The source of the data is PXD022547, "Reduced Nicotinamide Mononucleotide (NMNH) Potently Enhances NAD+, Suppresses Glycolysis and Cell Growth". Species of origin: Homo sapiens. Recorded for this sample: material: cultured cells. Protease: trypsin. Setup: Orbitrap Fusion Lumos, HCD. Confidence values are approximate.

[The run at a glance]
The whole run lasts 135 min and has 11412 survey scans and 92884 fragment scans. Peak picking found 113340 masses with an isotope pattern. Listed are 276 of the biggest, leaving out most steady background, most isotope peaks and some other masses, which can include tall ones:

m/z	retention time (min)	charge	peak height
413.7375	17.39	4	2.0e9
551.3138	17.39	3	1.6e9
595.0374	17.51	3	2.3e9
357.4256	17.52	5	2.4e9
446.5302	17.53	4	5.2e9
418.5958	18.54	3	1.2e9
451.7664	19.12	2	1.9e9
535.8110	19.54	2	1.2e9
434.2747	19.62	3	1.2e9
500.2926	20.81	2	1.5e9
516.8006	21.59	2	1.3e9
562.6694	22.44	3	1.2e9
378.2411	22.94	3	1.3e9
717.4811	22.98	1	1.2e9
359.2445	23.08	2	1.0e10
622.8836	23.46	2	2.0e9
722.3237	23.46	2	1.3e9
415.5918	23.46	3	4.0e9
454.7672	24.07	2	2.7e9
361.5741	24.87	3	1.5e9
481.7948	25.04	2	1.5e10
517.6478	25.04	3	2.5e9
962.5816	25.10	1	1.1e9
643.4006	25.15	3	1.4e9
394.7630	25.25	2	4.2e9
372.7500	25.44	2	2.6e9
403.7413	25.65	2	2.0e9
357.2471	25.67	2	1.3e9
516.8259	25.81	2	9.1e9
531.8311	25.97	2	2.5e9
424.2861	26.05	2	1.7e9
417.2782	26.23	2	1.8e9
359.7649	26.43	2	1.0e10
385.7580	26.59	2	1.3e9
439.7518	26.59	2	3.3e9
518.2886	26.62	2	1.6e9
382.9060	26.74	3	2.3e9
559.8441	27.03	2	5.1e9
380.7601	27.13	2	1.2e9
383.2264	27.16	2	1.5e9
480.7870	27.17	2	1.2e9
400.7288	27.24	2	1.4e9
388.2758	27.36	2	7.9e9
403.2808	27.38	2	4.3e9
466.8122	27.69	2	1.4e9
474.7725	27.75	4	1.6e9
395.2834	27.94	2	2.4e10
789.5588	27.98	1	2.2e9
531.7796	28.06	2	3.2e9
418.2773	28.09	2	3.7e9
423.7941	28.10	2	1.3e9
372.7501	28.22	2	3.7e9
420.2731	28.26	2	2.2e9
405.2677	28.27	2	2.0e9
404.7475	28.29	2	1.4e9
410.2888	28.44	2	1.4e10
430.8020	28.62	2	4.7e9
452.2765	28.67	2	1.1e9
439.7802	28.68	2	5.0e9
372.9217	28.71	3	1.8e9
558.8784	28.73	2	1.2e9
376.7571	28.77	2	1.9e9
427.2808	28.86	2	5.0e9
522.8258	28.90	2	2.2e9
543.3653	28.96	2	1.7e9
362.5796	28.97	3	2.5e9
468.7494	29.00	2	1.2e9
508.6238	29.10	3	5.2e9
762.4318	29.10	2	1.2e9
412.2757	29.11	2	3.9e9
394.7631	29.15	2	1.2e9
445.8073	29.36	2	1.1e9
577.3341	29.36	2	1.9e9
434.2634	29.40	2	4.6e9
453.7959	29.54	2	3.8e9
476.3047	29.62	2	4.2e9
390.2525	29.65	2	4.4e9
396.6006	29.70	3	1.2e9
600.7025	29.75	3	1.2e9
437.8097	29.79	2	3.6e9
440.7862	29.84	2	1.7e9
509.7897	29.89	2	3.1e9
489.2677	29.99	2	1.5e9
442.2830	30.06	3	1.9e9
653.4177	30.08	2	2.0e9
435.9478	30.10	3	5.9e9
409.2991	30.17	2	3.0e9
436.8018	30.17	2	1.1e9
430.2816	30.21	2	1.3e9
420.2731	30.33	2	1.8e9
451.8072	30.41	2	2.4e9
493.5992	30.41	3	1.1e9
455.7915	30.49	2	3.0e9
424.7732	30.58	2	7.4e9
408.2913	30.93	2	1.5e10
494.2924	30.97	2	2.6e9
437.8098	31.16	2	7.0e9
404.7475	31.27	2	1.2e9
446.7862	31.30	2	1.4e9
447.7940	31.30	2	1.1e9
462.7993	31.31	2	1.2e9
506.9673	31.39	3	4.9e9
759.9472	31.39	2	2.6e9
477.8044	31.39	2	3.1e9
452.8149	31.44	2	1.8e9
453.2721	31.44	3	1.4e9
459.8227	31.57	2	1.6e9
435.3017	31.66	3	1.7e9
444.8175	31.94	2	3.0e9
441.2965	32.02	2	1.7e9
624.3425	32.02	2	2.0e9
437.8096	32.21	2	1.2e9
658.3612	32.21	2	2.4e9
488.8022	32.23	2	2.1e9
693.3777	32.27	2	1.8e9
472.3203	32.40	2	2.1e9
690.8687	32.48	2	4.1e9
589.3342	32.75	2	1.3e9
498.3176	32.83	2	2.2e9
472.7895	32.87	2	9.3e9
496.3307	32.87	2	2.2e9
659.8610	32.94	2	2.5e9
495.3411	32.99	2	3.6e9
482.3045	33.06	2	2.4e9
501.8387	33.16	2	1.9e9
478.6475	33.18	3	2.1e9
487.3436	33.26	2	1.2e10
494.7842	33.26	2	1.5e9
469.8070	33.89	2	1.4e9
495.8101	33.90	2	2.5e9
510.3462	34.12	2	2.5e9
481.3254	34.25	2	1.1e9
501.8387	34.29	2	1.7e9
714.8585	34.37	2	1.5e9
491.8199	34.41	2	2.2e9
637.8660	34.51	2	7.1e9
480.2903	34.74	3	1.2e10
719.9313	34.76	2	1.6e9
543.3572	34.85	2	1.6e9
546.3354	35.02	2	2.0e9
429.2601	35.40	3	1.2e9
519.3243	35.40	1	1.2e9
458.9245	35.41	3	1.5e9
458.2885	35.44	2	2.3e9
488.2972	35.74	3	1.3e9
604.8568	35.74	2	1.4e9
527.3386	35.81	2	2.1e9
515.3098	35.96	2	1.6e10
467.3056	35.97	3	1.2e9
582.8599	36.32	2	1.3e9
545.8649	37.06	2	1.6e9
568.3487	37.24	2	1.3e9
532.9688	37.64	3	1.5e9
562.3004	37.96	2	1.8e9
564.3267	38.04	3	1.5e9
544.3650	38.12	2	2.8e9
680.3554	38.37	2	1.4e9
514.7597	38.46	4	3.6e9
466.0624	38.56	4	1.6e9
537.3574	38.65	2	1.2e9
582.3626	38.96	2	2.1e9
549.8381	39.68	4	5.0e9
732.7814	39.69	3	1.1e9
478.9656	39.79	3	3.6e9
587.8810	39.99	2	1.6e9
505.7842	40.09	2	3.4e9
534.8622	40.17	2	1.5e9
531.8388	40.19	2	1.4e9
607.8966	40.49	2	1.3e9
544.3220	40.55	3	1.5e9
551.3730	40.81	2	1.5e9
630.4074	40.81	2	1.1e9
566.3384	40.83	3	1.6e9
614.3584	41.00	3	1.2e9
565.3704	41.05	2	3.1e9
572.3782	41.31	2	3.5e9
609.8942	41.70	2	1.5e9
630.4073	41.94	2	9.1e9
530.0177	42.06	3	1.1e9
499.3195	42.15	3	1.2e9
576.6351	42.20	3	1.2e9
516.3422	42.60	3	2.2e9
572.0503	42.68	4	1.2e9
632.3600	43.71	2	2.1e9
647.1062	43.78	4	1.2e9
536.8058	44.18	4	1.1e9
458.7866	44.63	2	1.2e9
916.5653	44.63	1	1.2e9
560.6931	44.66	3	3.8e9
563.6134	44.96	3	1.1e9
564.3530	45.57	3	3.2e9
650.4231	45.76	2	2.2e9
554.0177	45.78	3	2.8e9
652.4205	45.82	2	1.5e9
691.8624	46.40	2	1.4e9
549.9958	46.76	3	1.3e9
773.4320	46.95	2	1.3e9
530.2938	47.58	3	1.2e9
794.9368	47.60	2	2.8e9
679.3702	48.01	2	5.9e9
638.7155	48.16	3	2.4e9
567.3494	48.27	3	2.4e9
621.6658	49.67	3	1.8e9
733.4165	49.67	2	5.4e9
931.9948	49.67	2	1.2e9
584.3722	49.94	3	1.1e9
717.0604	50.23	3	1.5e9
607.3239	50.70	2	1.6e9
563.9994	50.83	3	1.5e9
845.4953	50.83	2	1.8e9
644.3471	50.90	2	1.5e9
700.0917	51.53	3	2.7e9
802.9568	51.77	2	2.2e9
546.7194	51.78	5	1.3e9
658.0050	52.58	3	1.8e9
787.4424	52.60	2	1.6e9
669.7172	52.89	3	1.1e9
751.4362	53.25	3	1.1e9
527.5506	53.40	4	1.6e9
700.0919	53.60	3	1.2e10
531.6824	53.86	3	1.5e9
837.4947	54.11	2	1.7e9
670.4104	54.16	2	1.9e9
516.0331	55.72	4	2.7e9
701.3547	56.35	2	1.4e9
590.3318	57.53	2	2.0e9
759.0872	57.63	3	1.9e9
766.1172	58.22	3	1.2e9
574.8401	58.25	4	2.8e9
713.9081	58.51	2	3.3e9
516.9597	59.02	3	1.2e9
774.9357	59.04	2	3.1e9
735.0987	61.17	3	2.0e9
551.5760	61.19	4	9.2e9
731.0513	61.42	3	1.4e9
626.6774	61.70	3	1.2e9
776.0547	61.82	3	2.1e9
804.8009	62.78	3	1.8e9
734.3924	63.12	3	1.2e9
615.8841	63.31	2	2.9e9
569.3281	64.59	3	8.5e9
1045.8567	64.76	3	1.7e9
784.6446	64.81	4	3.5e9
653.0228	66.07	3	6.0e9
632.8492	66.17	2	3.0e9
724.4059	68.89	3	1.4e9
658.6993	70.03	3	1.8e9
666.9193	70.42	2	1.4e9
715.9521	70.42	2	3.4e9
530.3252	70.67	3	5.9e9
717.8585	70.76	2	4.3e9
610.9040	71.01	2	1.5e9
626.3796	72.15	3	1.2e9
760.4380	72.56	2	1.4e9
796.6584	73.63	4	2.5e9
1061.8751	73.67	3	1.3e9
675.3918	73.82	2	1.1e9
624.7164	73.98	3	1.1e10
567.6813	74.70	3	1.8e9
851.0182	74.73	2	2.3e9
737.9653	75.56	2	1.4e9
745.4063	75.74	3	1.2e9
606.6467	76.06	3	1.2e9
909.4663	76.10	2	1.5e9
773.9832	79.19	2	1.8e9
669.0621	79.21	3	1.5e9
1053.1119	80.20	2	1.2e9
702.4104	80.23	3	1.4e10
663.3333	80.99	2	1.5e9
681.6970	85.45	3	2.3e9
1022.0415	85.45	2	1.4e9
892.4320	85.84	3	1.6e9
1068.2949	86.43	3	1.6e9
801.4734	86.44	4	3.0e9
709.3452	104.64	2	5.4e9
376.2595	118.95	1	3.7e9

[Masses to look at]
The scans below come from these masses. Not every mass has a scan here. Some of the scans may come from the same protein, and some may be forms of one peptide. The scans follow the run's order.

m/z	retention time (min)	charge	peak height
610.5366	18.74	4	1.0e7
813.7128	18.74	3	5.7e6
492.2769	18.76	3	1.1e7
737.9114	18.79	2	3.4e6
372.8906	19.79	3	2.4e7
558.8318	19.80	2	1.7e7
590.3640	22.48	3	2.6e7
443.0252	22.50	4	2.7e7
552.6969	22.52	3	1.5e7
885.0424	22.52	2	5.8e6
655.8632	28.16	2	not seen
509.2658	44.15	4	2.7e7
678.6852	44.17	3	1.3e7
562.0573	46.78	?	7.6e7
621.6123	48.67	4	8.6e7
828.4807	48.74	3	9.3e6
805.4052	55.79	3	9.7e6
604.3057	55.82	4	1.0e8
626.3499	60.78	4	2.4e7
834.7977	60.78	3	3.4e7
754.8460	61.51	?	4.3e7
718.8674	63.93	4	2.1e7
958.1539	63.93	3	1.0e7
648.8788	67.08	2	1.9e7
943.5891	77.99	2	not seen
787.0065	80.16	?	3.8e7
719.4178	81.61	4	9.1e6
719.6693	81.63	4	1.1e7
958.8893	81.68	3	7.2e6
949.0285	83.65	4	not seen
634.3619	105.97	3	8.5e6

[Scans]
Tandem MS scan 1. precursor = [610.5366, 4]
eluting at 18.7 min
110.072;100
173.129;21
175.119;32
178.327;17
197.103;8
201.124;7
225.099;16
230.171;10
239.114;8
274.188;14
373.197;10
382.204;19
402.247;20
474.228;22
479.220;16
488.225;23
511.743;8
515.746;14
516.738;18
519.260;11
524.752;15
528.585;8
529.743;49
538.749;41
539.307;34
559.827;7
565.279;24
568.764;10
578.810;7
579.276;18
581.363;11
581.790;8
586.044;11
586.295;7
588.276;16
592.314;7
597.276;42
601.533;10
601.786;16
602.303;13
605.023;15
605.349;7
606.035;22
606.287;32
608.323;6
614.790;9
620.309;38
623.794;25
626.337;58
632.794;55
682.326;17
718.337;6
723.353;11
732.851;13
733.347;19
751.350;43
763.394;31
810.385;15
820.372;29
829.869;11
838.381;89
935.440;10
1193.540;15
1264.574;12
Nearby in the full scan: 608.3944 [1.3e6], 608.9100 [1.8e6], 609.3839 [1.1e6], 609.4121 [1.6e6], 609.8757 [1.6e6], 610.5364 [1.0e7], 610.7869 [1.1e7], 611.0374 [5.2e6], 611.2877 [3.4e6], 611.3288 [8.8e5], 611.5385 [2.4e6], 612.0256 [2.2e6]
Explained peaks: 110.072 (imm. H) | 173.129 (internal TV-28) | 175.119 (y1) | 197.103 (internal SH-28) | 201.124 (internal TV) | 225.099 (internal SH) | 230.171 (cleaved tag) | 239.114 (internal HT) | 274.188 (y2) | 373.197 (y6-18(2+)) | 382.204 (y6(2+)) | 402.247 (y3) | 479.220 (b7-18(2+)) | 488.225 (b7(2+)) | 511.743 (y9(2+)) | 519.260 (b3) | 529.743 (b8-18(2+)) | 538.749 (b8(2+)) | 539.307 (y4) | 568.764 (y11(2+)) | 579.276 (b9-18(2+)) | 588.276 (b9(2+)) | 592.314 (a4) | 597.276 (y12(2+)) | 602.303 (b4-18) | 606.035 (p-18(4+)) | 606.287 (p-17(4+)) | 608.323 (y5-18) | 614.790 (b10-18(2+)) | 620.309 (b4) | 623.794 (b10(2+)) | 626.337 (y5) | 632.794 (y13(2+)) | 682.326 (y14(2+)) | 723.353 (a5) | 732.851 (y15(2+)) | 733.347 (b5-18) | 751.350 (b5) | 763.394 (y6) | 810.385 (a6) | 820.372 (b6-18) | 829.869 (b16-18(2+)) | 838.381 (b6) | 935.440 (y8) | 1193.540 (y12) | 1264.574 (y13)
Peptide: [+229.1629]-DSSTMSHTVAGGGSGDHSHQVR, confident, 99%

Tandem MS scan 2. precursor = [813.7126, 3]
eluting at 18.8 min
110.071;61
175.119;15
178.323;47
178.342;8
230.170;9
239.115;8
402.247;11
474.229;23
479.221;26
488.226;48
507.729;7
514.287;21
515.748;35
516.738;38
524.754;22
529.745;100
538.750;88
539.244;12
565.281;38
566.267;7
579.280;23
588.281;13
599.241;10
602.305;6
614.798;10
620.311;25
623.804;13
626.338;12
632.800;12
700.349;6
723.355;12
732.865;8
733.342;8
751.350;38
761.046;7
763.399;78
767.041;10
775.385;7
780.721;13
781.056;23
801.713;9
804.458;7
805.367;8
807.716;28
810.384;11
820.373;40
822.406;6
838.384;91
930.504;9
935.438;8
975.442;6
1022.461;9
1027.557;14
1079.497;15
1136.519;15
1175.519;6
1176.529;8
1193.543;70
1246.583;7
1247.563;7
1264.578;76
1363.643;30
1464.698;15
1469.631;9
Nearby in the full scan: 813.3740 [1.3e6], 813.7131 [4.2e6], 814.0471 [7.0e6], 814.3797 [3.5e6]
Same neutral mass as scan 1, in a different charge state and at about the same time. Shared peaks include scan 1's y1, y3, y5, y6, y8, y12, y13 and y13(2+).
Explained peaks: 110.071 (imm. H) | 175.119 (y1) | 230.170 (cleaved tag) | 239.115 (internal HT) | 402.247 (y3) | 479.221 (b7-18(2+)) | 488.226 (b7(2+)) | 529.745 (b8-18(2+)) | 538.750 (b8(2+)) | 579.280 (b9-18(2+)) | 588.281 (b9(2+)) | 602.305 (b4-18) | 614.798 (b10-18(2+)) | 620.311 (b4) | 623.804 (b10(2+)) | 626.338 (y5) | 632.800 (y13(2+)) | 723.355 (a5) | 733.342 (b5-18) | 751.350 (b5) | 763.399 (y6) | 807.716 (p-18(3+)) | 810.384 (a6) | 820.373 (b6-18) | 838.384 (b6) | 935.438 (y8) | 975.442 (b7) | 1079.497 (y10) | 1136.519 (y11) | 1175.519 (y12-18) | 1176.529 (y12-17) | 1193.543 (y12) | 1246.583 (b10) | 1247.563 (y13-17) | 1264.578 (y13) | 1363.643 (y14) | 1464.698 (y15)
Peptide: [+229.1629]-DSSTMSHTVAGGGSGDHSHQVR, confident, 99%

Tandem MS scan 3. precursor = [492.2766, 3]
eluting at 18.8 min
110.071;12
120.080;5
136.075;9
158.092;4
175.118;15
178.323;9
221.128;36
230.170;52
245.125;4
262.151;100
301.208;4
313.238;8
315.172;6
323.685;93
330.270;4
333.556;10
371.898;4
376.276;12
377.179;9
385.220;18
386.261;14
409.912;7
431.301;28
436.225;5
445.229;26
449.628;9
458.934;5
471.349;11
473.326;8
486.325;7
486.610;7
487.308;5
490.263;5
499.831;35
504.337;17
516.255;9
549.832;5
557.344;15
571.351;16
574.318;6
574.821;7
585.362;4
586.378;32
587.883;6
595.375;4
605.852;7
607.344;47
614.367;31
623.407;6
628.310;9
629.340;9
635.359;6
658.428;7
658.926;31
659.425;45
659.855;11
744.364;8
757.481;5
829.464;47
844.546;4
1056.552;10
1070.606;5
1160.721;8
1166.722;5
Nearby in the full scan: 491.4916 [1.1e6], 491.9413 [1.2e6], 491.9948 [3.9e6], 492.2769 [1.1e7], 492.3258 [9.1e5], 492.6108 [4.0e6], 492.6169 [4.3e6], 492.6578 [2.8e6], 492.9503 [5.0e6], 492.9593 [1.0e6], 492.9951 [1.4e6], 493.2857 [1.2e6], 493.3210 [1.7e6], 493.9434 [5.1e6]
Explained peaks: 158.092 (y1-17) | 175.118 (y1) | 230.170 (cleaved tag) | 245.125 (y2-17) | 262.151 (y2) | 315.172 (y5-17(2+)) | 323.685 (y5(2+)) | 377.179 (y3) | 385.220 (internal DLR) | 436.225 (y7-18(2+)) | 445.229 (y7(2+)) | 471.349 (b2) | 486.610 (p-17(3+)) | 516.255 (y4-17) | 549.832 (b7(2+)) | 586.378 (b3) | 607.344 (b8(2+)) | 629.340 (y5-17) | 744.364 (y6-17) | 829.464 (b5)
Peptide: LK[+229.1629]DQDLRDSR, confident, 99%

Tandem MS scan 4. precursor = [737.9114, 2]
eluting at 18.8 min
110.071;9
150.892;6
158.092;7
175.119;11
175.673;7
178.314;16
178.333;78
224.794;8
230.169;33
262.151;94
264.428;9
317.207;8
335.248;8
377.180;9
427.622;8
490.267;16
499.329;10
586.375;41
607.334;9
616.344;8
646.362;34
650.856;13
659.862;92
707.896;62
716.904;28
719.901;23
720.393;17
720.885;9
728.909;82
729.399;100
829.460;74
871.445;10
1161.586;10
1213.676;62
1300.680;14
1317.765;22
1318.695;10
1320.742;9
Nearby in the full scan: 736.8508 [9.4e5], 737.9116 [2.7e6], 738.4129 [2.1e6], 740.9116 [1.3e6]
The same neutral mass as scan 3, at another charge and at about the same time. The peaks in common include scan 3's b3, b5, b8(2+), y1, y2 and y3.
Explained peaks: 158.092 (y1-17) | 175.119 (y1) | 230.169 (cleaved tag) | 262.151 (y2) | 377.180 (y3) | 586.375 (b3) | 607.334 (b8(2+)) | 646.362 (y5) | 650.856 (b9(2+)) | 728.909 (p-18(2+)) | 729.399 (p-17(2+)) | 829.460 (b5) | 871.445 (y7-18) | 1213.676 (b8)
Peptide: LK[+229.1629]DQDLRDSR, confident, 98%

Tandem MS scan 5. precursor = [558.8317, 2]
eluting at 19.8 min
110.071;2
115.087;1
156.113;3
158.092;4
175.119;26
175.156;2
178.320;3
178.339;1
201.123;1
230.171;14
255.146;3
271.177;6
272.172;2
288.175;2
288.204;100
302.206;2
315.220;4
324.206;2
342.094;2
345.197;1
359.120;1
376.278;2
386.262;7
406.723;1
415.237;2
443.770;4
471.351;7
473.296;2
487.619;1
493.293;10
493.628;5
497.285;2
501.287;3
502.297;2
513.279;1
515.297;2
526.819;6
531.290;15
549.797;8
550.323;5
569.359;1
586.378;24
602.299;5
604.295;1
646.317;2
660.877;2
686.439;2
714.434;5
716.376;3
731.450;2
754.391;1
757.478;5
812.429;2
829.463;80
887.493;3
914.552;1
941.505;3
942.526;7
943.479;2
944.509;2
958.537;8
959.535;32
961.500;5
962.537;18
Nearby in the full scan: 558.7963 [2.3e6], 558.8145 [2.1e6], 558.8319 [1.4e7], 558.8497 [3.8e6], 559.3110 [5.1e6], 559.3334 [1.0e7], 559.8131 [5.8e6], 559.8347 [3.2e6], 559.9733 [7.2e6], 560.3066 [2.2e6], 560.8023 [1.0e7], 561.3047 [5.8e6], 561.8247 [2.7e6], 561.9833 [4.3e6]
Relative to scan 3, the neutral mass is about 358.16 Da lighter. Recurring here: that scan's b2, b3, b5 and y1.
Explained peaks: 158.092 (y1-17) | 175.119 (y1) | 230.171 (cleaved tag) | 271.177 (y2-17) | 288.204 (y2) | 359.120 (internal DQD) | 406.723 (b5-17(2+)) | 415.237 (b5(2+)) | 471.351 (b2) | 473.296 (internal K[+229.1629]D) | 502.297 (y6(2+)) | 513.279 (y4-18) | 531.290 (y4) | 550.323 (p-17(2+)) | 586.378 (b3) | 646.317 (y5) | 686.439 (a4) | 714.434 (b4) | 716.376 (internal K[+229.1629]DQD) | 829.463 (b5)
Peptide: LK[+229.1629]DQDLR, confident, 99%

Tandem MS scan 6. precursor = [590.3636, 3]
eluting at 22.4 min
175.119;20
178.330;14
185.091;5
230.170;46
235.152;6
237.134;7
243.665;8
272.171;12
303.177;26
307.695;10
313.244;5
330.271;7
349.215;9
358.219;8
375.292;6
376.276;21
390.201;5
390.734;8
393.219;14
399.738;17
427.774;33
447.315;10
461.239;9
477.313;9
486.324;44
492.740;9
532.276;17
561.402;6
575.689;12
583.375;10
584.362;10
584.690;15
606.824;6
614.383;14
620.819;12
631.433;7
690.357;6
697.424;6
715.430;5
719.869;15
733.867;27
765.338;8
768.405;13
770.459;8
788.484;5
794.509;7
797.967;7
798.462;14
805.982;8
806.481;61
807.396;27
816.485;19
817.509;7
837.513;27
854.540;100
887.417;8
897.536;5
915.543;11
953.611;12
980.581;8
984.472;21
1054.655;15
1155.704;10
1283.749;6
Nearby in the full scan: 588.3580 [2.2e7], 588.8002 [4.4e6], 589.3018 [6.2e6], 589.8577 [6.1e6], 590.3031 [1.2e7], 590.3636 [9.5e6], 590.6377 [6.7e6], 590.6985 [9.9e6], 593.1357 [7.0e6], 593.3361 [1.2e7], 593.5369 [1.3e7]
Explained peaks: 175.119 (y1) | 230.170 (cleaved tag) | 235.152 (b2-17(2+)) | 243.665 (b2(2+)) | 272.171 (y2) | 307.695 (b3(2+)) | 330.271 (a1) | 349.215 (b4-18(2+)) | 358.219 (b4(2+)) | 399.738 (b5-18(2+)) | 427.774 (y5(2+)) | 477.313 (y6(2+)) | 486.324 (b2) | 583.375 (internal PQK[+229.1629]) | 584.362 (p-18(3+)) | 584.690 (p-17(3+)) | 614.383 (b3) | 697.424 (b4-18) | 715.430 (b4) | 788.484 (a5) | 798.462 (b5-18) | 816.485 (b5) | 837.513 (y5-17) | 854.540 (y5) | 897.536 (b6-18) | 915.543 (b6) | 953.611 (y6) | 1054.655 (y7) | 1155.704 (y8) | 1283.749 (y9)
Peptide: K[+229.1629]QQTTVPQK[+229.1629]PR, fairly confident, 90%

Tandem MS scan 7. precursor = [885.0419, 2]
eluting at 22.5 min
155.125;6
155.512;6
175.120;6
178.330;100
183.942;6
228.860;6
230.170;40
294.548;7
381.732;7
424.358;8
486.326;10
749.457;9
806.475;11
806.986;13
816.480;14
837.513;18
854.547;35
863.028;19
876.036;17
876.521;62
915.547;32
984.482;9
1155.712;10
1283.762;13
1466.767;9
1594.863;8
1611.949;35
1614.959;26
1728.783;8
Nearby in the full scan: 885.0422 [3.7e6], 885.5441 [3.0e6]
Same neutral mass as scan 6, in a different charge state and at about the same time. A modification may sit on another residue here, which would move the fragments between the two sites. Shared peaks include scan 6's b2, b5, b6, y1, y5, y8 and y9.
Explained peaks: 175.120 (y1) | 230.170 (cleaved tag) | 486.326 (b2) | 749.457 (b9(2+)) | 816.480 (b5) | 837.513 (y5-17) | 854.547 (y5) | 876.036 (p-18(2+)) | 876.521 (p-17(2+)) | 915.547 (b6) | 1155.712 (y8) | 1283.762 (y9)
Peptide: [+229.1629]-KQQTTVPQK[+229.1629]PR, tentative, 55%; alternatively K[+229.1629]QQTTVPQK[+229.1629]PR, tentative, 40%

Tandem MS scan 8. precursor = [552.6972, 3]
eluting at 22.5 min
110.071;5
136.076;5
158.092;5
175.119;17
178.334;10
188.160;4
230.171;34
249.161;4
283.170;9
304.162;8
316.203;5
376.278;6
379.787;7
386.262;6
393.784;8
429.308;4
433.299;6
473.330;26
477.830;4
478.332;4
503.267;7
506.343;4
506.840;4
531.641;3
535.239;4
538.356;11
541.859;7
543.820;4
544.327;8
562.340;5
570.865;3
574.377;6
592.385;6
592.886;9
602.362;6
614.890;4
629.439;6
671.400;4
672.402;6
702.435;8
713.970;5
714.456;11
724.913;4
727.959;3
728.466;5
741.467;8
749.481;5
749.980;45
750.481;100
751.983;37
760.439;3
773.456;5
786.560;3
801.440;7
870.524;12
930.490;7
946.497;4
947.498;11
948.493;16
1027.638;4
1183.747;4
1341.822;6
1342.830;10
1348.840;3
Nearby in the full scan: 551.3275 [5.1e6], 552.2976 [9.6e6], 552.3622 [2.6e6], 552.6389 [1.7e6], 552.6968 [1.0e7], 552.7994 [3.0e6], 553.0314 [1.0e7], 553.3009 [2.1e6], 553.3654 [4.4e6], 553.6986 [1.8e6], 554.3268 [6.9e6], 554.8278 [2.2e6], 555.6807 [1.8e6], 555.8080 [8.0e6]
Explained peaks: 230.171 (cleaved tag) | 376.278 (y1) | 393.784 (b3(2+)) | 429.308 (b2) | 433.299 (b4-18(2+)) | 473.330 (y2) | 477.830 (b5(2+)) | 478.332 (b5(2+) M+1) | 506.343 (b6(2+)) | 506.840 (b6(2+) M+1) | 541.859 (b7(2+)) | 574.377 (y3) | 592.385 (b8(2+)) | 702.435 (y5) | 786.560 (b3) | 870.524 (y7) | 1183.747 (b8)
Peptide: AK[+229.1629]K[+229.1629]PAGATPK[+229.1629], confident, 99%

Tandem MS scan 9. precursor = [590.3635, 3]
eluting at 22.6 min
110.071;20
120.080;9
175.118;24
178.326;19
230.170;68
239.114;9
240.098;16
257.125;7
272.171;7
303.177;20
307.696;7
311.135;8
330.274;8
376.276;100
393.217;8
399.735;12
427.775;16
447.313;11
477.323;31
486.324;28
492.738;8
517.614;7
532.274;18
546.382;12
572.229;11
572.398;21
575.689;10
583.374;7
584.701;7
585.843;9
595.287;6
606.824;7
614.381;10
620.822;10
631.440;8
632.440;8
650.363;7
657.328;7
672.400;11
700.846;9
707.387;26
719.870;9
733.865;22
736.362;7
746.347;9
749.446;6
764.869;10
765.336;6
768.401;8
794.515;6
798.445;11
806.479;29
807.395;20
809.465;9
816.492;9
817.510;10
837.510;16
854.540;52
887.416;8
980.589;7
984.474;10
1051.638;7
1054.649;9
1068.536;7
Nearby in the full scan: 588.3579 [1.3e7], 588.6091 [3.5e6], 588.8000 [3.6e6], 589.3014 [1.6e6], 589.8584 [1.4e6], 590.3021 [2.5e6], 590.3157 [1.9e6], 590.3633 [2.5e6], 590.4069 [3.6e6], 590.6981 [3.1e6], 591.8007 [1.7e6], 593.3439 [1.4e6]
The same precursor as scan 6 and at about the same time. Recurring here: scan 6's b2, b3, b3(2+), y1, y2, y5, y5(2+) and y7.
Explained peaks: 175.118 (y1) | 230.170 (cleaved tag) | 272.171 (y2) | 307.696 (b3(2+)) | 330.274 (a1) | 399.735 (b5-18(2+)) | 427.775 (y5(2+)) | 486.324 (b2) | 583.374 (internal PQK[+229.1629]) | 614.381 (b3) | 749.446 (b9(2+)) | 837.510 (y5-17) | 854.540 (y5) | 1054.649 (y7)
Peptide: K[+229.1629]QQTTVPQK[+229.1629]PR, fairly confident, 85%

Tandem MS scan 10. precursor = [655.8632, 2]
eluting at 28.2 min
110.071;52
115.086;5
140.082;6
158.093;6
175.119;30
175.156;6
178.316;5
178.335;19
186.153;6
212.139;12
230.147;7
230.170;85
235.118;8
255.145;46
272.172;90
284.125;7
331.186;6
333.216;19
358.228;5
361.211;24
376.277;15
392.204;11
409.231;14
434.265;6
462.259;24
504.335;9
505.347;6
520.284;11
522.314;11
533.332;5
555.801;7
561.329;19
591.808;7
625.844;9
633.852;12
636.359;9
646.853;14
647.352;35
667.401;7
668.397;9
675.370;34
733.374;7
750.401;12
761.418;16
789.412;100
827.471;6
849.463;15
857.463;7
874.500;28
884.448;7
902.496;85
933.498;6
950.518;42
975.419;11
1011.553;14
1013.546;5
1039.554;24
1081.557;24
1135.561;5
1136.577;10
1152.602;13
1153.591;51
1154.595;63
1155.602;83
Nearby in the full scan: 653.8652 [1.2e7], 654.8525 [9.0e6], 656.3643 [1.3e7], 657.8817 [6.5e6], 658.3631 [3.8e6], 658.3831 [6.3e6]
Explained peaks: 110.071 (imm. H) | 158.093 (y1-17) | 175.119 (y1) | 230.170 (cleaved tag) | 235.118 (internal HP) | 255.145 (y2-17) | 272.172 (y2) | 333.216 (a1) | 361.211 (b1) | 392.204 (y3-17) | 409.231 (y3) | 434.265 (a2) | 462.259 (b2) | 520.284 (b7(2+)) | 522.314 (y4) | 533.332 (a3) | 561.329 (b3) | 636.359 (y5) | 646.853 (p-18(2+)) | 647.352 (p-17(2+)) | 675.370 (b4) | 733.374 (y6-17) | 750.401 (y6) | 761.418 (a5) | 789.412 (b5) | 849.463 (y7) | 874.500 (a6) | 902.496 (b6) | 933.498 (y8-17) | 950.518 (y8) | 1039.554 (b7)
Peptide: [+229.1629]-MTVNNLHPR, confident, 99%

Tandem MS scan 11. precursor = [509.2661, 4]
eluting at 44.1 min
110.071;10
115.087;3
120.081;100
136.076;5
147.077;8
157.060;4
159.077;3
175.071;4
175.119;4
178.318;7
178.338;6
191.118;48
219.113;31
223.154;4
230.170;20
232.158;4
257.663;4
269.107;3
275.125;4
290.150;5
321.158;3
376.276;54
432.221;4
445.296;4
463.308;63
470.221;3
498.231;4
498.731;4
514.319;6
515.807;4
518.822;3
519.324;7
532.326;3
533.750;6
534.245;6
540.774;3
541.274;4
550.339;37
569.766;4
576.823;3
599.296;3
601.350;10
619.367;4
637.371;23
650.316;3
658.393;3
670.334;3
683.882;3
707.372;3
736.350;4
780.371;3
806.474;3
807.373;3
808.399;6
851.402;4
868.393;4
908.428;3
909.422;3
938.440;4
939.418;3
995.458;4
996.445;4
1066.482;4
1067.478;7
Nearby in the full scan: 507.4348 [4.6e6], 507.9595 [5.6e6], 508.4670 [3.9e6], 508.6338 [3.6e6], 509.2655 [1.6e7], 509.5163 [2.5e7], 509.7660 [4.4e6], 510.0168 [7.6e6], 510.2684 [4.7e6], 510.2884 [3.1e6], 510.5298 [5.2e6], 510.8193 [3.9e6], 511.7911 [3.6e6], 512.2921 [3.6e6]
Explained peaks: 110.071 (imm. H) | 120.081 (imm. F) | 147.077 (internal SS-28) | 157.060 (internal SS-18) | 159.077 (internal AS) | 175.071 (internal SS) | 191.118 (a2) | 219.113 (b2) | 223.154 (y2-18(2+)) | 230.170 (cleaved tag) | 232.158 (y2(2+)) | 269.107 (internal HM) | 275.125 (internal HH) | 290.150 (b3) | 376.276 (y1) | 445.296 (y2-18) | 463.308 (y2) | 532.326 (y3-18) | 550.339 (y3) | 569.766 (b11-18(2+)) | 619.367 (y4-18) | 637.371 (y4)
Peptide: FAASGGFLHHMAGLSSSK[+229.1629], fairly confident, 90%

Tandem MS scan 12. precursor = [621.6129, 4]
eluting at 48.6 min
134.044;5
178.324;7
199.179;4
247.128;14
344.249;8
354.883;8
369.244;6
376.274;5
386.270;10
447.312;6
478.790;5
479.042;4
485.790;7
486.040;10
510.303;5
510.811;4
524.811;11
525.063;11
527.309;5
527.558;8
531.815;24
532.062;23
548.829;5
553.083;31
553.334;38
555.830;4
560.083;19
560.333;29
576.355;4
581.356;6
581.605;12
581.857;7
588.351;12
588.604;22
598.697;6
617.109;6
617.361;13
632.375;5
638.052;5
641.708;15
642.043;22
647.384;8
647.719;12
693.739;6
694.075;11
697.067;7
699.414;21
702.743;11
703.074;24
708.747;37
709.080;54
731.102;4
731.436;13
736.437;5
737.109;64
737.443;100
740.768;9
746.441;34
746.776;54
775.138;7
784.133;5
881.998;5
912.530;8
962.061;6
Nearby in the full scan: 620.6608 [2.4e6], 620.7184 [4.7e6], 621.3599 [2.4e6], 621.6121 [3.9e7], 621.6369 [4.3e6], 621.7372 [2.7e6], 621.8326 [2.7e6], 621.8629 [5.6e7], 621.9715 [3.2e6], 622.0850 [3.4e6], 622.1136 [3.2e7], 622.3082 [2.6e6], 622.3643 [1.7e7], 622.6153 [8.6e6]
Explained peaks: 134.044 (y1) | 247.128 (y2) | 354.883 (b8(3+)) | 386.270 (b1) | 531.815 (b8(2+)) | 617.109 (p-18(4+)) | 617.361 (p-17(4+)) | 647.384 (b16(3+)) | 647.719 (b16(3+) M+1) | 708.747 (b18(3+)) | 709.080 (b18(3+) M+1) | 746.441 (b19(3+)) | 746.776 (b19(3+) M+1) | 784.133 (b20(3+)) | 962.061 (b16-17(2+))
Peptide: [+229.1629]-RPPAAPSRPTIIRPAEPSLLD, fairly confident, 90%

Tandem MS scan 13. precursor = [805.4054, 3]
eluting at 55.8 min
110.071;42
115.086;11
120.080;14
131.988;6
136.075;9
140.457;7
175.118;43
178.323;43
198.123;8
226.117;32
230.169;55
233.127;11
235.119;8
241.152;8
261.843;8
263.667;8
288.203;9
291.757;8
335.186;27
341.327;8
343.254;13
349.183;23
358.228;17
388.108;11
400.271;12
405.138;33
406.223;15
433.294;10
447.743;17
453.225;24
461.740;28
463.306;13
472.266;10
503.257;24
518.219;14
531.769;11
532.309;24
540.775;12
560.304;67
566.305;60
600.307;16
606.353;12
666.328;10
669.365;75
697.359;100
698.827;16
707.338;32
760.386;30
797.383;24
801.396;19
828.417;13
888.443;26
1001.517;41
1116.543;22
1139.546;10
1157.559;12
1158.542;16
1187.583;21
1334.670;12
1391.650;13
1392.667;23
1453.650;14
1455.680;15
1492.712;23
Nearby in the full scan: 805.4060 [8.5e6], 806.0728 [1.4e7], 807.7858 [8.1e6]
Explained peaks: 110.071 (imm. H) | 120.080 (imm. F) | 175.118 (y1) | 198.123 (internal PQ-28) | 226.117 (internal PQ) | 230.169 (cleaved tag) | 235.119 (internal HP) | 343.254 (b1) | 349.183 (b4(2+)) | 400.271 (b2) | 453.225 (b6-17(2+)) | 461.740 (b6(2+)) | 503.257 (b7-18(2+)) | 531.769 (b8-18(2+)) | 532.309 (a3) | 540.775 (b8(2+)) | 560.304 (b3) | 566.305 (y4) | 669.365 (a4) | 697.359 (b4) | 698.827 (b11-17(2+)) | 707.338 (b11(2+)) | 760.386 (y6) | 888.443 (y7) | 1001.517 (y8) | 1116.543 (y9) | 1187.583 (y10) | 1334.670 (y11) | 1492.712 (y13)
Peptide: [+229.1629]-LGC[+57.0215]HPQTGFADIQGHPFFR, confident, 99%

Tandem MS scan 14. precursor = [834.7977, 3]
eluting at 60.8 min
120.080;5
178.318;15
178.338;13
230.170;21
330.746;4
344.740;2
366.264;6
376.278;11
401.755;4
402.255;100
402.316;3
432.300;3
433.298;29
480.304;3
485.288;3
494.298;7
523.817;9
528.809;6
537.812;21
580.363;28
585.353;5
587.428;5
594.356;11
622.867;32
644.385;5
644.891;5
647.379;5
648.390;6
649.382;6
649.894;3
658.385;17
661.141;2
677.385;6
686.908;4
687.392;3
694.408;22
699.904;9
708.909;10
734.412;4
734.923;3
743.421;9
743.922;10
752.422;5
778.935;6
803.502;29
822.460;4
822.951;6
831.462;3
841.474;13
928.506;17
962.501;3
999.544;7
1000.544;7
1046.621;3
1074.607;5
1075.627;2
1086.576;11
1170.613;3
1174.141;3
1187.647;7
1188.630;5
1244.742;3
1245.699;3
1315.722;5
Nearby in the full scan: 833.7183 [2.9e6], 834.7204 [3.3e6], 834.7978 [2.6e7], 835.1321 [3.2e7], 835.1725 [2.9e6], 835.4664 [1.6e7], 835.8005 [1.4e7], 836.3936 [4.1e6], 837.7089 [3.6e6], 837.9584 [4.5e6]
Explained peaks: 120.080 (imm. F) | 230.170 (cleaved tag) | 344.740 (b2(2+)) | 376.278 (y1) | 402.255 (b3(2+)) | 433.298 (y2) | 485.288 (b5-18(2+)) | 494.298 (b5(2+)) | 528.809 (b6-18(2+)) | 537.812 (b6(2+)) | 580.363 (y3) | 585.353 (b7-18(2+)) | 587.428 (b1) | 594.356 (b7(2+)) | 622.867 (b8(2+)) | 649.382 (b9-18(2+)) | 658.385 (b9(2+)) | 677.385 (y4-17) | 694.408 (y4) | 699.904 (b10-18(2+)) | 708.909 (b10(2+)) | 743.421 (b11-18(2+)) | 743.922 (b11-18(2+) M+1) | 752.422 (b11(2+)) | 778.935 (b12-18(2+)) | 803.502 (b3) | 822.460 (b13-18(2+)) | 822.951 (b13-17(2+)) | 831.462 (b13(2+)) | 841.474 (y5) | 928.506 (y6) | 999.544 (y7) | 1000.544 (y7 M+1) | 1046.621 (a6) | 1074.607 (b6) | 1086.576 (y8)
Peptide: [+229.1629]-K[+229.1629]TDPSSLGATSASFNFGK[+229.1629], confident, 99%

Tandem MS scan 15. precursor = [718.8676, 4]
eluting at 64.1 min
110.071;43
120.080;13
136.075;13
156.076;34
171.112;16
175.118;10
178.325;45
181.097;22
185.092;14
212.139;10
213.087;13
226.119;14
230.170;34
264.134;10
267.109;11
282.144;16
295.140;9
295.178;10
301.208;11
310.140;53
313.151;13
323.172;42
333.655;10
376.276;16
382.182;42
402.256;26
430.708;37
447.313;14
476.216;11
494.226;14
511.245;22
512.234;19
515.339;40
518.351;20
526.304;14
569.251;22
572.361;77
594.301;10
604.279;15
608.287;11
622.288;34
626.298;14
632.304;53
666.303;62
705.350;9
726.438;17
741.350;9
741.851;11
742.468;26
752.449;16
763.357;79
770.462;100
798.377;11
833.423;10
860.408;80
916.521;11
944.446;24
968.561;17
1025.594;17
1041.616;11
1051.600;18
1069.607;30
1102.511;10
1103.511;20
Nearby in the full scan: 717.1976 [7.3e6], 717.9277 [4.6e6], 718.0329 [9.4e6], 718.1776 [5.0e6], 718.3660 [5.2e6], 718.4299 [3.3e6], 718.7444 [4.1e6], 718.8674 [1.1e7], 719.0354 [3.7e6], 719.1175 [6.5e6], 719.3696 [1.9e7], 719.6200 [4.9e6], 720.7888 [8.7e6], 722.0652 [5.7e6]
Explained peaks: 110.071 (imm. H) | 156.076 (y1) | 171.112 (internal LG) | 185.092 (internal PS) | 213.087 (internal PD) | 226.119 (internal PQ) | 230.170 (cleaved tag) | 267.109 (y2-17) | 295.140 (internal PSQ-18) | 301.208 (b1) | 310.140 (internal PPD) | 313.151 (internal PSQ) | 323.172 (internal PPQ) | 333.655 (y6(2+)) | 382.182 (y7(2+)) | 402.256 (b2) | 430.708 (y8(2+)) | 494.226 (internal PPDPS) | 512.234 (y4) | 515.339 (b3) | 569.251 (y5) | 572.361 (b4) | 608.287 (internal PPGPMQ) | 622.288 (internal PPDPSQ) | 632.304 (internal PPQPPD) | 666.303 (y6) | 741.350 (y14(2+)) | 741.851 (y14(2+) M+1) | 742.468 (a6) | 752.449 (b6-18) | 763.357 (y7) | 770.462 (b6) | 860.408 (y8) | 944.446 (y18-17(2+)) | 968.561 (b8) | 1041.616 (a9) | 1051.600 (b9-18) | 1069.607 (b9)
Peptide: [+229.1629]-ATLGPTPTTPPQPPDPSQPPPGPMQH, confident, 99%

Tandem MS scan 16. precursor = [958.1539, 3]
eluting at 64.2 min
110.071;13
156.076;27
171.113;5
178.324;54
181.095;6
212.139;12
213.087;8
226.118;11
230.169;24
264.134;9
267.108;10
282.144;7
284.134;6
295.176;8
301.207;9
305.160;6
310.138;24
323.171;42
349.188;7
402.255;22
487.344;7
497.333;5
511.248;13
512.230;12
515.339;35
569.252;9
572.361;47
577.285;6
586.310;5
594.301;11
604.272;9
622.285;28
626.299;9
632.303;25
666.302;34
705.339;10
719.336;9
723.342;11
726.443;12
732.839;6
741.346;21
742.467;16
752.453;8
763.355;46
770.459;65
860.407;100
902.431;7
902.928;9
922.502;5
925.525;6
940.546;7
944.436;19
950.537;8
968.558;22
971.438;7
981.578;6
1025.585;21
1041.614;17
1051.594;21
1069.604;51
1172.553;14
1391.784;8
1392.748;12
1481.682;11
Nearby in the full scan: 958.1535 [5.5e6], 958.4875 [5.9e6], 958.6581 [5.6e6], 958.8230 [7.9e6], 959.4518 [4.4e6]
The same neutral mass as scan 15, in a different charge state and at about the same time. Recurring here: scan 15's b9, y1, y4, y5, y6, y7, y8 and y14(2+).
Explained peaks: 110.071 (imm. H) | 156.076 (y1) | 171.113 (internal LG) | 213.087 (internal PD) | 226.118 (internal PQ) | 230.169 (cleaved tag) | 267.108 (y2-17) | 284.134 (y2) | 301.207 (b1) | 310.138 (internal PPD) | 323.171 (internal PPQ) | 349.188 (internal PPPG) | 402.255 (b2) | 487.344 (a3) | 497.333 (b3-18) | 512.230 (y4) | 515.339 (b3) | 569.252 (y5) | 572.361 (b4) | 622.285 (internal PPDPSQ) | 632.303 (internal PPQPPD) | 666.302 (y6) | 741.346 (y14(2+)) | 742.467 (a6) | 752.453 (b6-18) | 763.355 (y7) | 770.459 (b6) | 860.407 (y8) | 902.431 (y17(2+)) | 902.928 (y17(2+) M+1) | 944.436 (y18-17(2+)) | 968.558 (b8) | 971.438 (y9-17) | 1041.614 (a9) | 1051.594 (b9-18) | 1069.604 (b9) | 1172.553 (y11) | 1481.682 (y14)
Peptide: [+229.1629]-ATLGPTPTTPPQPPDPSQPPPGPMQH, confident, 99%

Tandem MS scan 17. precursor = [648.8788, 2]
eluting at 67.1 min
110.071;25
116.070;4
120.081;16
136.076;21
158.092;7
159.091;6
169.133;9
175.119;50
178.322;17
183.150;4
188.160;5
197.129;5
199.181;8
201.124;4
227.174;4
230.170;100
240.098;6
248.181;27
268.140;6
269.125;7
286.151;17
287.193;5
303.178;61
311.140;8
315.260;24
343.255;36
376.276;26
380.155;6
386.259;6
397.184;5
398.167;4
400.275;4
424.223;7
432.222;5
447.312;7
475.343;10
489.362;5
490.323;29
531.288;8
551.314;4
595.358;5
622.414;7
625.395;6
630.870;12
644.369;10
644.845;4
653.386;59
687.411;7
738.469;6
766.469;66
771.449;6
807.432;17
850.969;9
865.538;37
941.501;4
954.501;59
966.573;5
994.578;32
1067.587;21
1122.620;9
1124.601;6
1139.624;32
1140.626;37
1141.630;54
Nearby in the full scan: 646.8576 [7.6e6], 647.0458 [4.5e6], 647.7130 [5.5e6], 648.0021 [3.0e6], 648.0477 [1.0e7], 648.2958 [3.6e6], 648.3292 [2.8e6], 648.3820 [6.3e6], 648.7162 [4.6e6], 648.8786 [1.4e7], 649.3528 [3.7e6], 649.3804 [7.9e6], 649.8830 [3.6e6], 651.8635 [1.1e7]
Explained peaks: 120.081 (imm. F) | 136.076 (imm. Y) | 158.092 (y1-17) | 175.119 (y1) | 230.170 (cleaved tag) | 286.151 (y2-17) | 303.178 (y2) | 311.140 (internal FY) | 315.260 (a1) | 343.255 (b1) | 424.223 (internal FYI) | 432.222 (y3) | 490.323 (b2) | 531.288 (y4) | 625.395 (a3) | 644.369 (y5) | 653.386 (b3) | 766.469 (b4) | 807.432 (y6) | 865.538 (b5) | 954.501 (y7) | 994.578 (b6)
Peptide: [+229.1629]-IFYIVEQR, confident, 99%

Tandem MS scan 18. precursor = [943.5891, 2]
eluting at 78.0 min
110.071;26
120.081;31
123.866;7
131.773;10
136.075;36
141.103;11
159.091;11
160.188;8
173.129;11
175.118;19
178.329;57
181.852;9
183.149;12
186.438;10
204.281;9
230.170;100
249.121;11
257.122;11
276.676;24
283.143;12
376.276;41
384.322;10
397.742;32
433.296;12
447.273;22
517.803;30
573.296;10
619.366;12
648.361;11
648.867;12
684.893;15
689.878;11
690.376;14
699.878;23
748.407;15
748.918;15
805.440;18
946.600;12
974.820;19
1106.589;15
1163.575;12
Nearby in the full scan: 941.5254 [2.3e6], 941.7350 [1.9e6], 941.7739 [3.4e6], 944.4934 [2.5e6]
Explained peaks: nothing assigned
Peptide: no peptide assigned

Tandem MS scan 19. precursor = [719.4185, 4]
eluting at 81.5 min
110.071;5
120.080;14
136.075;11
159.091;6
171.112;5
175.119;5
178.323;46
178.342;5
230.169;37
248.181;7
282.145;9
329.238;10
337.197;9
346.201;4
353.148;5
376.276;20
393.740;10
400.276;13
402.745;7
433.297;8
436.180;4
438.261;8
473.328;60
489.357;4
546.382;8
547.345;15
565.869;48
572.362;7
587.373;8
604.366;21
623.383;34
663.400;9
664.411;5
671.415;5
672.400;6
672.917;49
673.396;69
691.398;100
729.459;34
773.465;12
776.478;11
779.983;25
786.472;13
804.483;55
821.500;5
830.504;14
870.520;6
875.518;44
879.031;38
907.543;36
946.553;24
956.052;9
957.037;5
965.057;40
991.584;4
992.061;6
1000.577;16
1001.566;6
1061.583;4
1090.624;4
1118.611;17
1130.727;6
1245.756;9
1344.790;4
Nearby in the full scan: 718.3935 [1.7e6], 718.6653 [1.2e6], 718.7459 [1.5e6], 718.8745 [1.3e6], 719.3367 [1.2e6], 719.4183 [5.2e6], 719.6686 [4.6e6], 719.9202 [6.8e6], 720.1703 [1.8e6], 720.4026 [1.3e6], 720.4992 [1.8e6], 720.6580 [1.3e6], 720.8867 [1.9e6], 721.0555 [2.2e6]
Explained peaks: 120.080 (imm. F) | 230.169 (cleaved tag) | 329.238 (b1) | 376.276 (y1) | 400.276 (b2) | 473.328 (y2) | 547.345 (b3) | 565.869 (y6(2+)) | 572.362 (internal VDK[+229.1629]) | 587.373 (y3) | 604.366 (b4) | 623.383 (y7(2+)) | 663.400 (a5) | 672.917 (y8(2+)) | 691.398 (b5) | 729.459 (y9(2+)) | 773.465 (y5) | 779.983 (y10(2+)) | 786.472 (b6-18) | 804.483 (b6) | 821.500 (y11-18(2+)) | 830.504 (y11(2+)) | 870.520 (y12-17(2+)) | 875.518 (b7) | 879.031 (y12(2+)) | 907.543 (y13(2+)) | 946.553 (b8) | 956.052 (y14-18(2+)) | 965.057 (y14(2+)) | 992.061 (y15-17(2+)) | 1000.577 (y15(2+)) | 1061.583 (b9) | 1118.611 (b10) | 1130.727 (y6) | 1245.756 (y7)
Peptide: [+229.1629]-VAFGSLAAN[+0.9840]GPTTLVDK[+229.1629]VSNPK[+229.1629], confident, 99%

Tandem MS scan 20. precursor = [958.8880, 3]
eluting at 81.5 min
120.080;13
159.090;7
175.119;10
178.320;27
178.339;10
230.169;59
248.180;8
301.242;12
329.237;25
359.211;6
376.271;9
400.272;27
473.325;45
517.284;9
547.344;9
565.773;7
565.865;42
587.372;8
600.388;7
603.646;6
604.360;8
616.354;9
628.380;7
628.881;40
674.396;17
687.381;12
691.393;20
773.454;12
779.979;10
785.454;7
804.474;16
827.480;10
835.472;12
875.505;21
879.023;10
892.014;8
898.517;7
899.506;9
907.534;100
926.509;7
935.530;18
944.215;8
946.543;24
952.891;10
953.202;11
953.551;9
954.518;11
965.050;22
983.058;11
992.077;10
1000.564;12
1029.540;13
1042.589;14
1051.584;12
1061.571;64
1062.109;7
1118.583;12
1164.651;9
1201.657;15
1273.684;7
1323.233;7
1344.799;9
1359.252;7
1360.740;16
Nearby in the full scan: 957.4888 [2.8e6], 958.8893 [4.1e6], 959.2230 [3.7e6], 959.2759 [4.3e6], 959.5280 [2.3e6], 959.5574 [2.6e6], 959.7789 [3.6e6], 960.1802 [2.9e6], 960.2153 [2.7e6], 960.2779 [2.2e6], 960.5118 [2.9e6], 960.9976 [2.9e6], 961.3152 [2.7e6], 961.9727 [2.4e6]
The same neutral mass as scan 19, in a different charge state and at about the same time. Shared peaks include scan 19's y3, y5, y6(2+), y10(2+), y12(2+), y13(2+), y14(2+) and y15(2+).
Explained peaks: 120.080 (imm. F) | 230.169 (cleaved tag) | 301.242 (a1) | 329.237 (b1) | 376.271 (y1) | 400.272 (b2) | 473.325 (y2) | 547.344 (b3) | 565.865 (y6(2+)) | 587.372 (y3) | 604.360 (b4) | 674.396 (y4) | 691.393 (b5) | 773.454 (y5) | 779.979 (y10(2+)) | 804.474 (b6) | 875.505 (b7) | 879.023 (y12(2+)) | 898.517 (y13-18(2+)) | 907.534 (y13(2+)) | 946.543 (b8) | 952.891 (p-18(3+)) | 953.202 (p-17(3+)) | 965.050 (y14(2+)) | 1000.564 (y15(2+)) | 1042.589 (b17-18(2+)) | 1051.584 (b17(2+)) | 1061.571 (b9) | 1118.583 (b10) | 1164.651 (y19(2+)) | 1201.657 (b20(2+)) | 1273.684 (y21(2+)) | 1344.799 (y8)
Peptide: [+229.1629]-VAFGSLAAN[+0.9840]GPTTLVDK[+229.1629]VSNPK[+229.1629], confident, 99%

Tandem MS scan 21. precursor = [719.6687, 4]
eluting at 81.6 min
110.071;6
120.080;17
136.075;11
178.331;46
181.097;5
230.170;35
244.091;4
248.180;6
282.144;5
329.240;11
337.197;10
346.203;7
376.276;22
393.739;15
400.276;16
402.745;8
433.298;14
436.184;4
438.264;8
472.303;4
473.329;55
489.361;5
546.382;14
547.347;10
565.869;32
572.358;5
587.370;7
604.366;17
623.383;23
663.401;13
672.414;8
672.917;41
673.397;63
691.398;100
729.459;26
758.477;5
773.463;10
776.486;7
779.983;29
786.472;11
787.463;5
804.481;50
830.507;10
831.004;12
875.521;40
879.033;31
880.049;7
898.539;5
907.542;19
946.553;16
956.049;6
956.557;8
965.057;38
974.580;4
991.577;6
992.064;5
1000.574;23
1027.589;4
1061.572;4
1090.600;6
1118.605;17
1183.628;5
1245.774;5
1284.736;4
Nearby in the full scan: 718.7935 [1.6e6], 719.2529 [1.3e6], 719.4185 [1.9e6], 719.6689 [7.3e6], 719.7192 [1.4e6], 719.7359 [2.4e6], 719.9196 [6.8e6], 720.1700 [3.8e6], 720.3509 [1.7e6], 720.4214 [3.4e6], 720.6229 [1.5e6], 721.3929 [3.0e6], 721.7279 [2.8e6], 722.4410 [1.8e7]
Explained peaks: 120.080 (imm. F) | 230.170 (cleaved tag) | 244.091 (internal AN[+0.9840]G) | 329.240 (b1) | 376.276 (y1) | 400.276 (b2) | 473.329 (y2) | 547.347 (b3) | 565.869 (y6(2+)) | 572.358 (internal VDK[+229.1629]) | 587.370 (y3) | 604.366 (b4) | 623.383 (y7(2+)) | 663.401 (a5) | 672.917 (y8(2+)) | 691.398 (b5) | 729.459 (y9(2+)) | 776.486 (a6) | 779.983 (y10(2+)) | 786.472 (b6-18) | 804.481 (b6) | 830.507 (y11(2+)) | 831.004 (y11(2+) M+1) | 875.521 (b7) | 879.033 (y12(2+)) | 898.539 (y13-18(2+)) | 907.542 (y13(2+)) | 946.553 (b8) | 956.049 (y14-18(2+)) | 956.557 (y14-18(2+) M+1) | 965.057 (y14(2+)) | 991.577 (y15-18(2+)) | 992.064 (y15-17(2+)) | 1000.574 (y15(2+)) | 1027.589 (y16-17(2+)) | 1118.605 (b10)
Peptide: [+229.1629]-VAFGSLAAN[+0.9840]GPTTLVDK[+229.1629]VSNPK[+229.1629] picked at isotope +1, fairly confident, 90%

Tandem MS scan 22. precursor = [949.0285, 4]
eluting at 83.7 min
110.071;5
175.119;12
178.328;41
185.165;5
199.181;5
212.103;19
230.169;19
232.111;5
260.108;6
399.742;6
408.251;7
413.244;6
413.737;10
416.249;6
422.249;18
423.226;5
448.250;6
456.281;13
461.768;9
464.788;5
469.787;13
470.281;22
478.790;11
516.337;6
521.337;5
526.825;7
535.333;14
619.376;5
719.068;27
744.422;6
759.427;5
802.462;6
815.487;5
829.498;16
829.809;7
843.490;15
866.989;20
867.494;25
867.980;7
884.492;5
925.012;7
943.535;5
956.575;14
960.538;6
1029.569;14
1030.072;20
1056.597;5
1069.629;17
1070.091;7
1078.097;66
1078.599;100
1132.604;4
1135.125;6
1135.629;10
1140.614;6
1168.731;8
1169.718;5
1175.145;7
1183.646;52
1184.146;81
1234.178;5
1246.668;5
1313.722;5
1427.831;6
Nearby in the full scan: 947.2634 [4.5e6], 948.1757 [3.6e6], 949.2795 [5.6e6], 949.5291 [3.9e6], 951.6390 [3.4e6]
Explained peaks: 175.119 (y1) | 212.103 (internal PN) | 230.169 (cleaved tag) | 232.111 (internal VC[+57.0215]-28) | 260.108 (internal VC[+57.0215]) | 413.244 (b6-18(2+)) | 413.737 (b6-17(2+)) | 422.249 (b6(2+)) | 423.226 (internal PPID) | 469.787 (b7-18(2+)) | 470.281 (b7-17(2+)) | 478.790 (b7(2+)) | 516.337 (b3) | 526.825 (b8-17(2+)) | 535.333 (b8(2+)) | 719.068 (y17(3+)) | 744.422 (b5) | 802.462 (y12(2+)) | 829.498 (y7) | 843.490 (b6) | 866.989 (y13(2+)) | 867.494 (y13(2+) M+1) | 956.575 (b7) | 960.538 (y8) | 1029.569 (y16(2+)) | 1030.072 (y16(2+) M+1) | 1078.097 (y17(2+)) | 1078.599 (y17(2+) M+1) | 1135.125 (y18(2+)) | 1135.629 (y18(2+) M+1) | 1168.731 (b9) | 1183.646 (y19(2+)) | 1184.146 (y19(2+) M+1) | 1246.668 (y11) | 1427.831 (b11)
Peptide: TGK[+229.1629]NNVLIVC[+57.0215]VPNPPIDEK[+229.1629]NATMPVTMLIR, confident, 99%

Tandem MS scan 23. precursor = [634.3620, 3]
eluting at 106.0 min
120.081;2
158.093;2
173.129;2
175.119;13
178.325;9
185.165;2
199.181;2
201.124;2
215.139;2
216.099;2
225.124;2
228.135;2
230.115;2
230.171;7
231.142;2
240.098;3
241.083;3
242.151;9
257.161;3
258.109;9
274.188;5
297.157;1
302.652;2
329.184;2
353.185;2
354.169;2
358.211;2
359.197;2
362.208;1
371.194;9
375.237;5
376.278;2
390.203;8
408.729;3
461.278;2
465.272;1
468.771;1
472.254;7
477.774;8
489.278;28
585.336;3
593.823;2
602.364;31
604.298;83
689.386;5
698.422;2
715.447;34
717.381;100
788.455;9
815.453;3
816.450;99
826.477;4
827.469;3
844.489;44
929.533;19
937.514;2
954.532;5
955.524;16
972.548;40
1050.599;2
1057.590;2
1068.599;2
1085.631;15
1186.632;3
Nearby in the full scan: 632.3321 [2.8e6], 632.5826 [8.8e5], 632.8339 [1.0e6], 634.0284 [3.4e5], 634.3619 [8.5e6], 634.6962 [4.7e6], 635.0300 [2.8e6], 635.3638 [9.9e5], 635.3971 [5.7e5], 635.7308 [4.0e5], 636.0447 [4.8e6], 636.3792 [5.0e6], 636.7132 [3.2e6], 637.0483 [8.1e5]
Explained peaks: 158.093 (y1-17) | 173.129 (internal TV-28) | 175.119 (y1) | 201.124 (internal TV) | 216.099 (internal NT) | 228.135 (internal IN) | 230.115 (internal QE-28) | 230.171 (cleaved tag) | 240.098 (internal QE-18) | 242.151 (internal IQ) | 257.161 (y2-17) | 258.109 (internal QE) | 274.188 (y2) | 329.184 (internal INT) | 353.185 (internal IQE-18) | 358.211 (y3-17) | 362.208 (a1) | 371.194 (internal IQE) | 375.237 (y3) | 390.203 (b1) | 461.278 (a2) | 472.254 (y4-17) | 477.774 (y8-18(2+)) | 585.336 (y5-17) | 602.364 (y5) | 604.298 (b3) | 689.386 (a4) | 698.422 (y6-17) | 715.447 (y6) | 717.381 (b4) | 788.455 (a5) | 816.450 (b5) | 826.477 (y7-18) | 827.469 (y7-17) | 844.489 (y7) | 929.533 (b6) | 954.532 (y8-18) | 955.524 (y8-17) | 972.548 (y8) | 1057.590 (b7) | 1068.599 (y9-17) | 1085.631 (y9) | 1186.632 (b8)
Peptide: [+229.1629]-C[+57.0215]VDLVIQELINTVR, confident, 99%

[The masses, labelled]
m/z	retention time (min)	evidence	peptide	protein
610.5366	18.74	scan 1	[+229.1629]-DSSTMSHTVAGGGSGDHSHQVR	PRKCI
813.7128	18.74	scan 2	[+229.1629]-DSSTMSHTVAGGGSGDHSHQVR	PRKCI
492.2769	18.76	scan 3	LK[+229.1629]DQDLRDSR	NOL7
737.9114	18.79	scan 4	LK[+229.1629]DQDLRDSR	NOL7
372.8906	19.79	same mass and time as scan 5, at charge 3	LK[+229.1629]DQDLR	NOL7
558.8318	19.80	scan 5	LK[+229.1629]DQDLR	NOL7
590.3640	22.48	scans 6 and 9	K[+229.1629]QQTTVPQK[+229.1629]PR	POLDIP3
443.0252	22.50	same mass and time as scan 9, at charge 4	K[+229.1629]QQTTVPQK[+229.1629]PR	POLDIP3
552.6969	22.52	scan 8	AK[+229.1629]K[+229.1629]PAGATPK[+229.1629]	H1-5
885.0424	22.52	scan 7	[+229.1629]-KQQTTVPQK[+229.1629]PR (site uncertain)	POLDIP3
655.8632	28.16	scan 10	[+229.1629]-MTVNNLHPR	POLDIP3
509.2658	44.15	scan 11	FAASGGFLHHMAGLSSSK[+229.1629]	POLDIP3
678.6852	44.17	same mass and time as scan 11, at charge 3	FAASGGFLHHMAGLSSSK[+229.1629]	POLDIP3
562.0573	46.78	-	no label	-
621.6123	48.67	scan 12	[+229.1629]-RPPAAPSRPTIIRPAEPSLLD	DNM2
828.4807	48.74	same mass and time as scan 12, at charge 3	[+229.1629]-RPPAAPSRPTIIRPAEPSLLD	DNM2
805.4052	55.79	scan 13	[+229.1629]-LGC[+57.0215]HPQTGFADIQGHPFFR	PRKCI
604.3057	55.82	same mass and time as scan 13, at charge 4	[+229.1629]-LGC[+57.0215]HPQTGFADIQGHPFFR	PRKCI
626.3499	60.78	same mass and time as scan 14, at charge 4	[+229.1629]-K[+229.1629]TDPSSLGATSASFNFGK[+229.1629]	NUP50
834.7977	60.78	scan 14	[+229.1629]-K[+229.1629]TDPSSLGATSASFNFGK[+229.1629]	NUP50
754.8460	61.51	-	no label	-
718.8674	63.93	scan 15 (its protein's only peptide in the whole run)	[+229.1629]-ATLGPTPTTPPQPPDPSQPPPGPMQH	PPP1R11 (rests on one peptide)
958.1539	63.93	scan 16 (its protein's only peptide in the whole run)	[+229.1629]-ATLGPTPTTPPQPPDPSQPPPGPMQH	PPP1R11 (rests on one peptide)
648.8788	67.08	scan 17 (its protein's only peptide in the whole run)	[+229.1629]-IFYIVEQR	HARS2 (rests on one peptide)
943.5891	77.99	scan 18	no label	-
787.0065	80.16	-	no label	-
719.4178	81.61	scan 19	[+229.1629]-VAFGSLAAN[+0.9840]GPTTLVDK[+229.1629]VSNPK[+229.1629]	NUP50
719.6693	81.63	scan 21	[+229.1629]-VAFGSLAAN[+0.9840]GPTTLVDK[+229.1629]VSNPK[+229.1629] picked at isotope +1	NUP50
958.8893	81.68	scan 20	[+229.1629]-VAFGSLAAN[+0.9840]GPTTLVDK[+229.1629]VSNPK[+229.1629]	NUP50
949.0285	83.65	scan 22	TGK[+229.1629]NNVLIVC[+57.0215]VPNPPIDEK[+229.1629]NATMPVTMLIR	NUP50
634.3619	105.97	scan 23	[+229.1629]-C[+57.0215]VDLVIQELINTVR	DNM2

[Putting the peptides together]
- Scans 1, 2 and 13: 2 peptides of Protein kinase C iota type (PRKCI, P41743). These scans cover residues 6-27 and 505-523 of its 596 residues.
- Scans 3, 4 and 5: 2 peptides of U3 small nucleolar RNA-associated protein NOL7 (NOL7, Q9UMY1). These scans cover residues 177-186 of its 257 residues.
- Scans 6, 7, 9, 10 and 11: 3 peptides of Polymerase delta-interacting protein 3 (POLDIP3, Q9BY77). These scans cover residues 102-112, 201-218 and 282-290 of its 421 residues.
- Scans 12 and 23: 2 peptides of Dynamin-2 (DNM2, P50570). These scans cover residues 427-440 and 850-870 of its 870 residues.
- Scans 14, 19, 20, 21 and 22: 3 peptides of Nuclear pore complex protein Nup50 (NUP50, Q9UKX7). These scans cover residues 111-132, 258-275 and 419-448 of its 468 residues.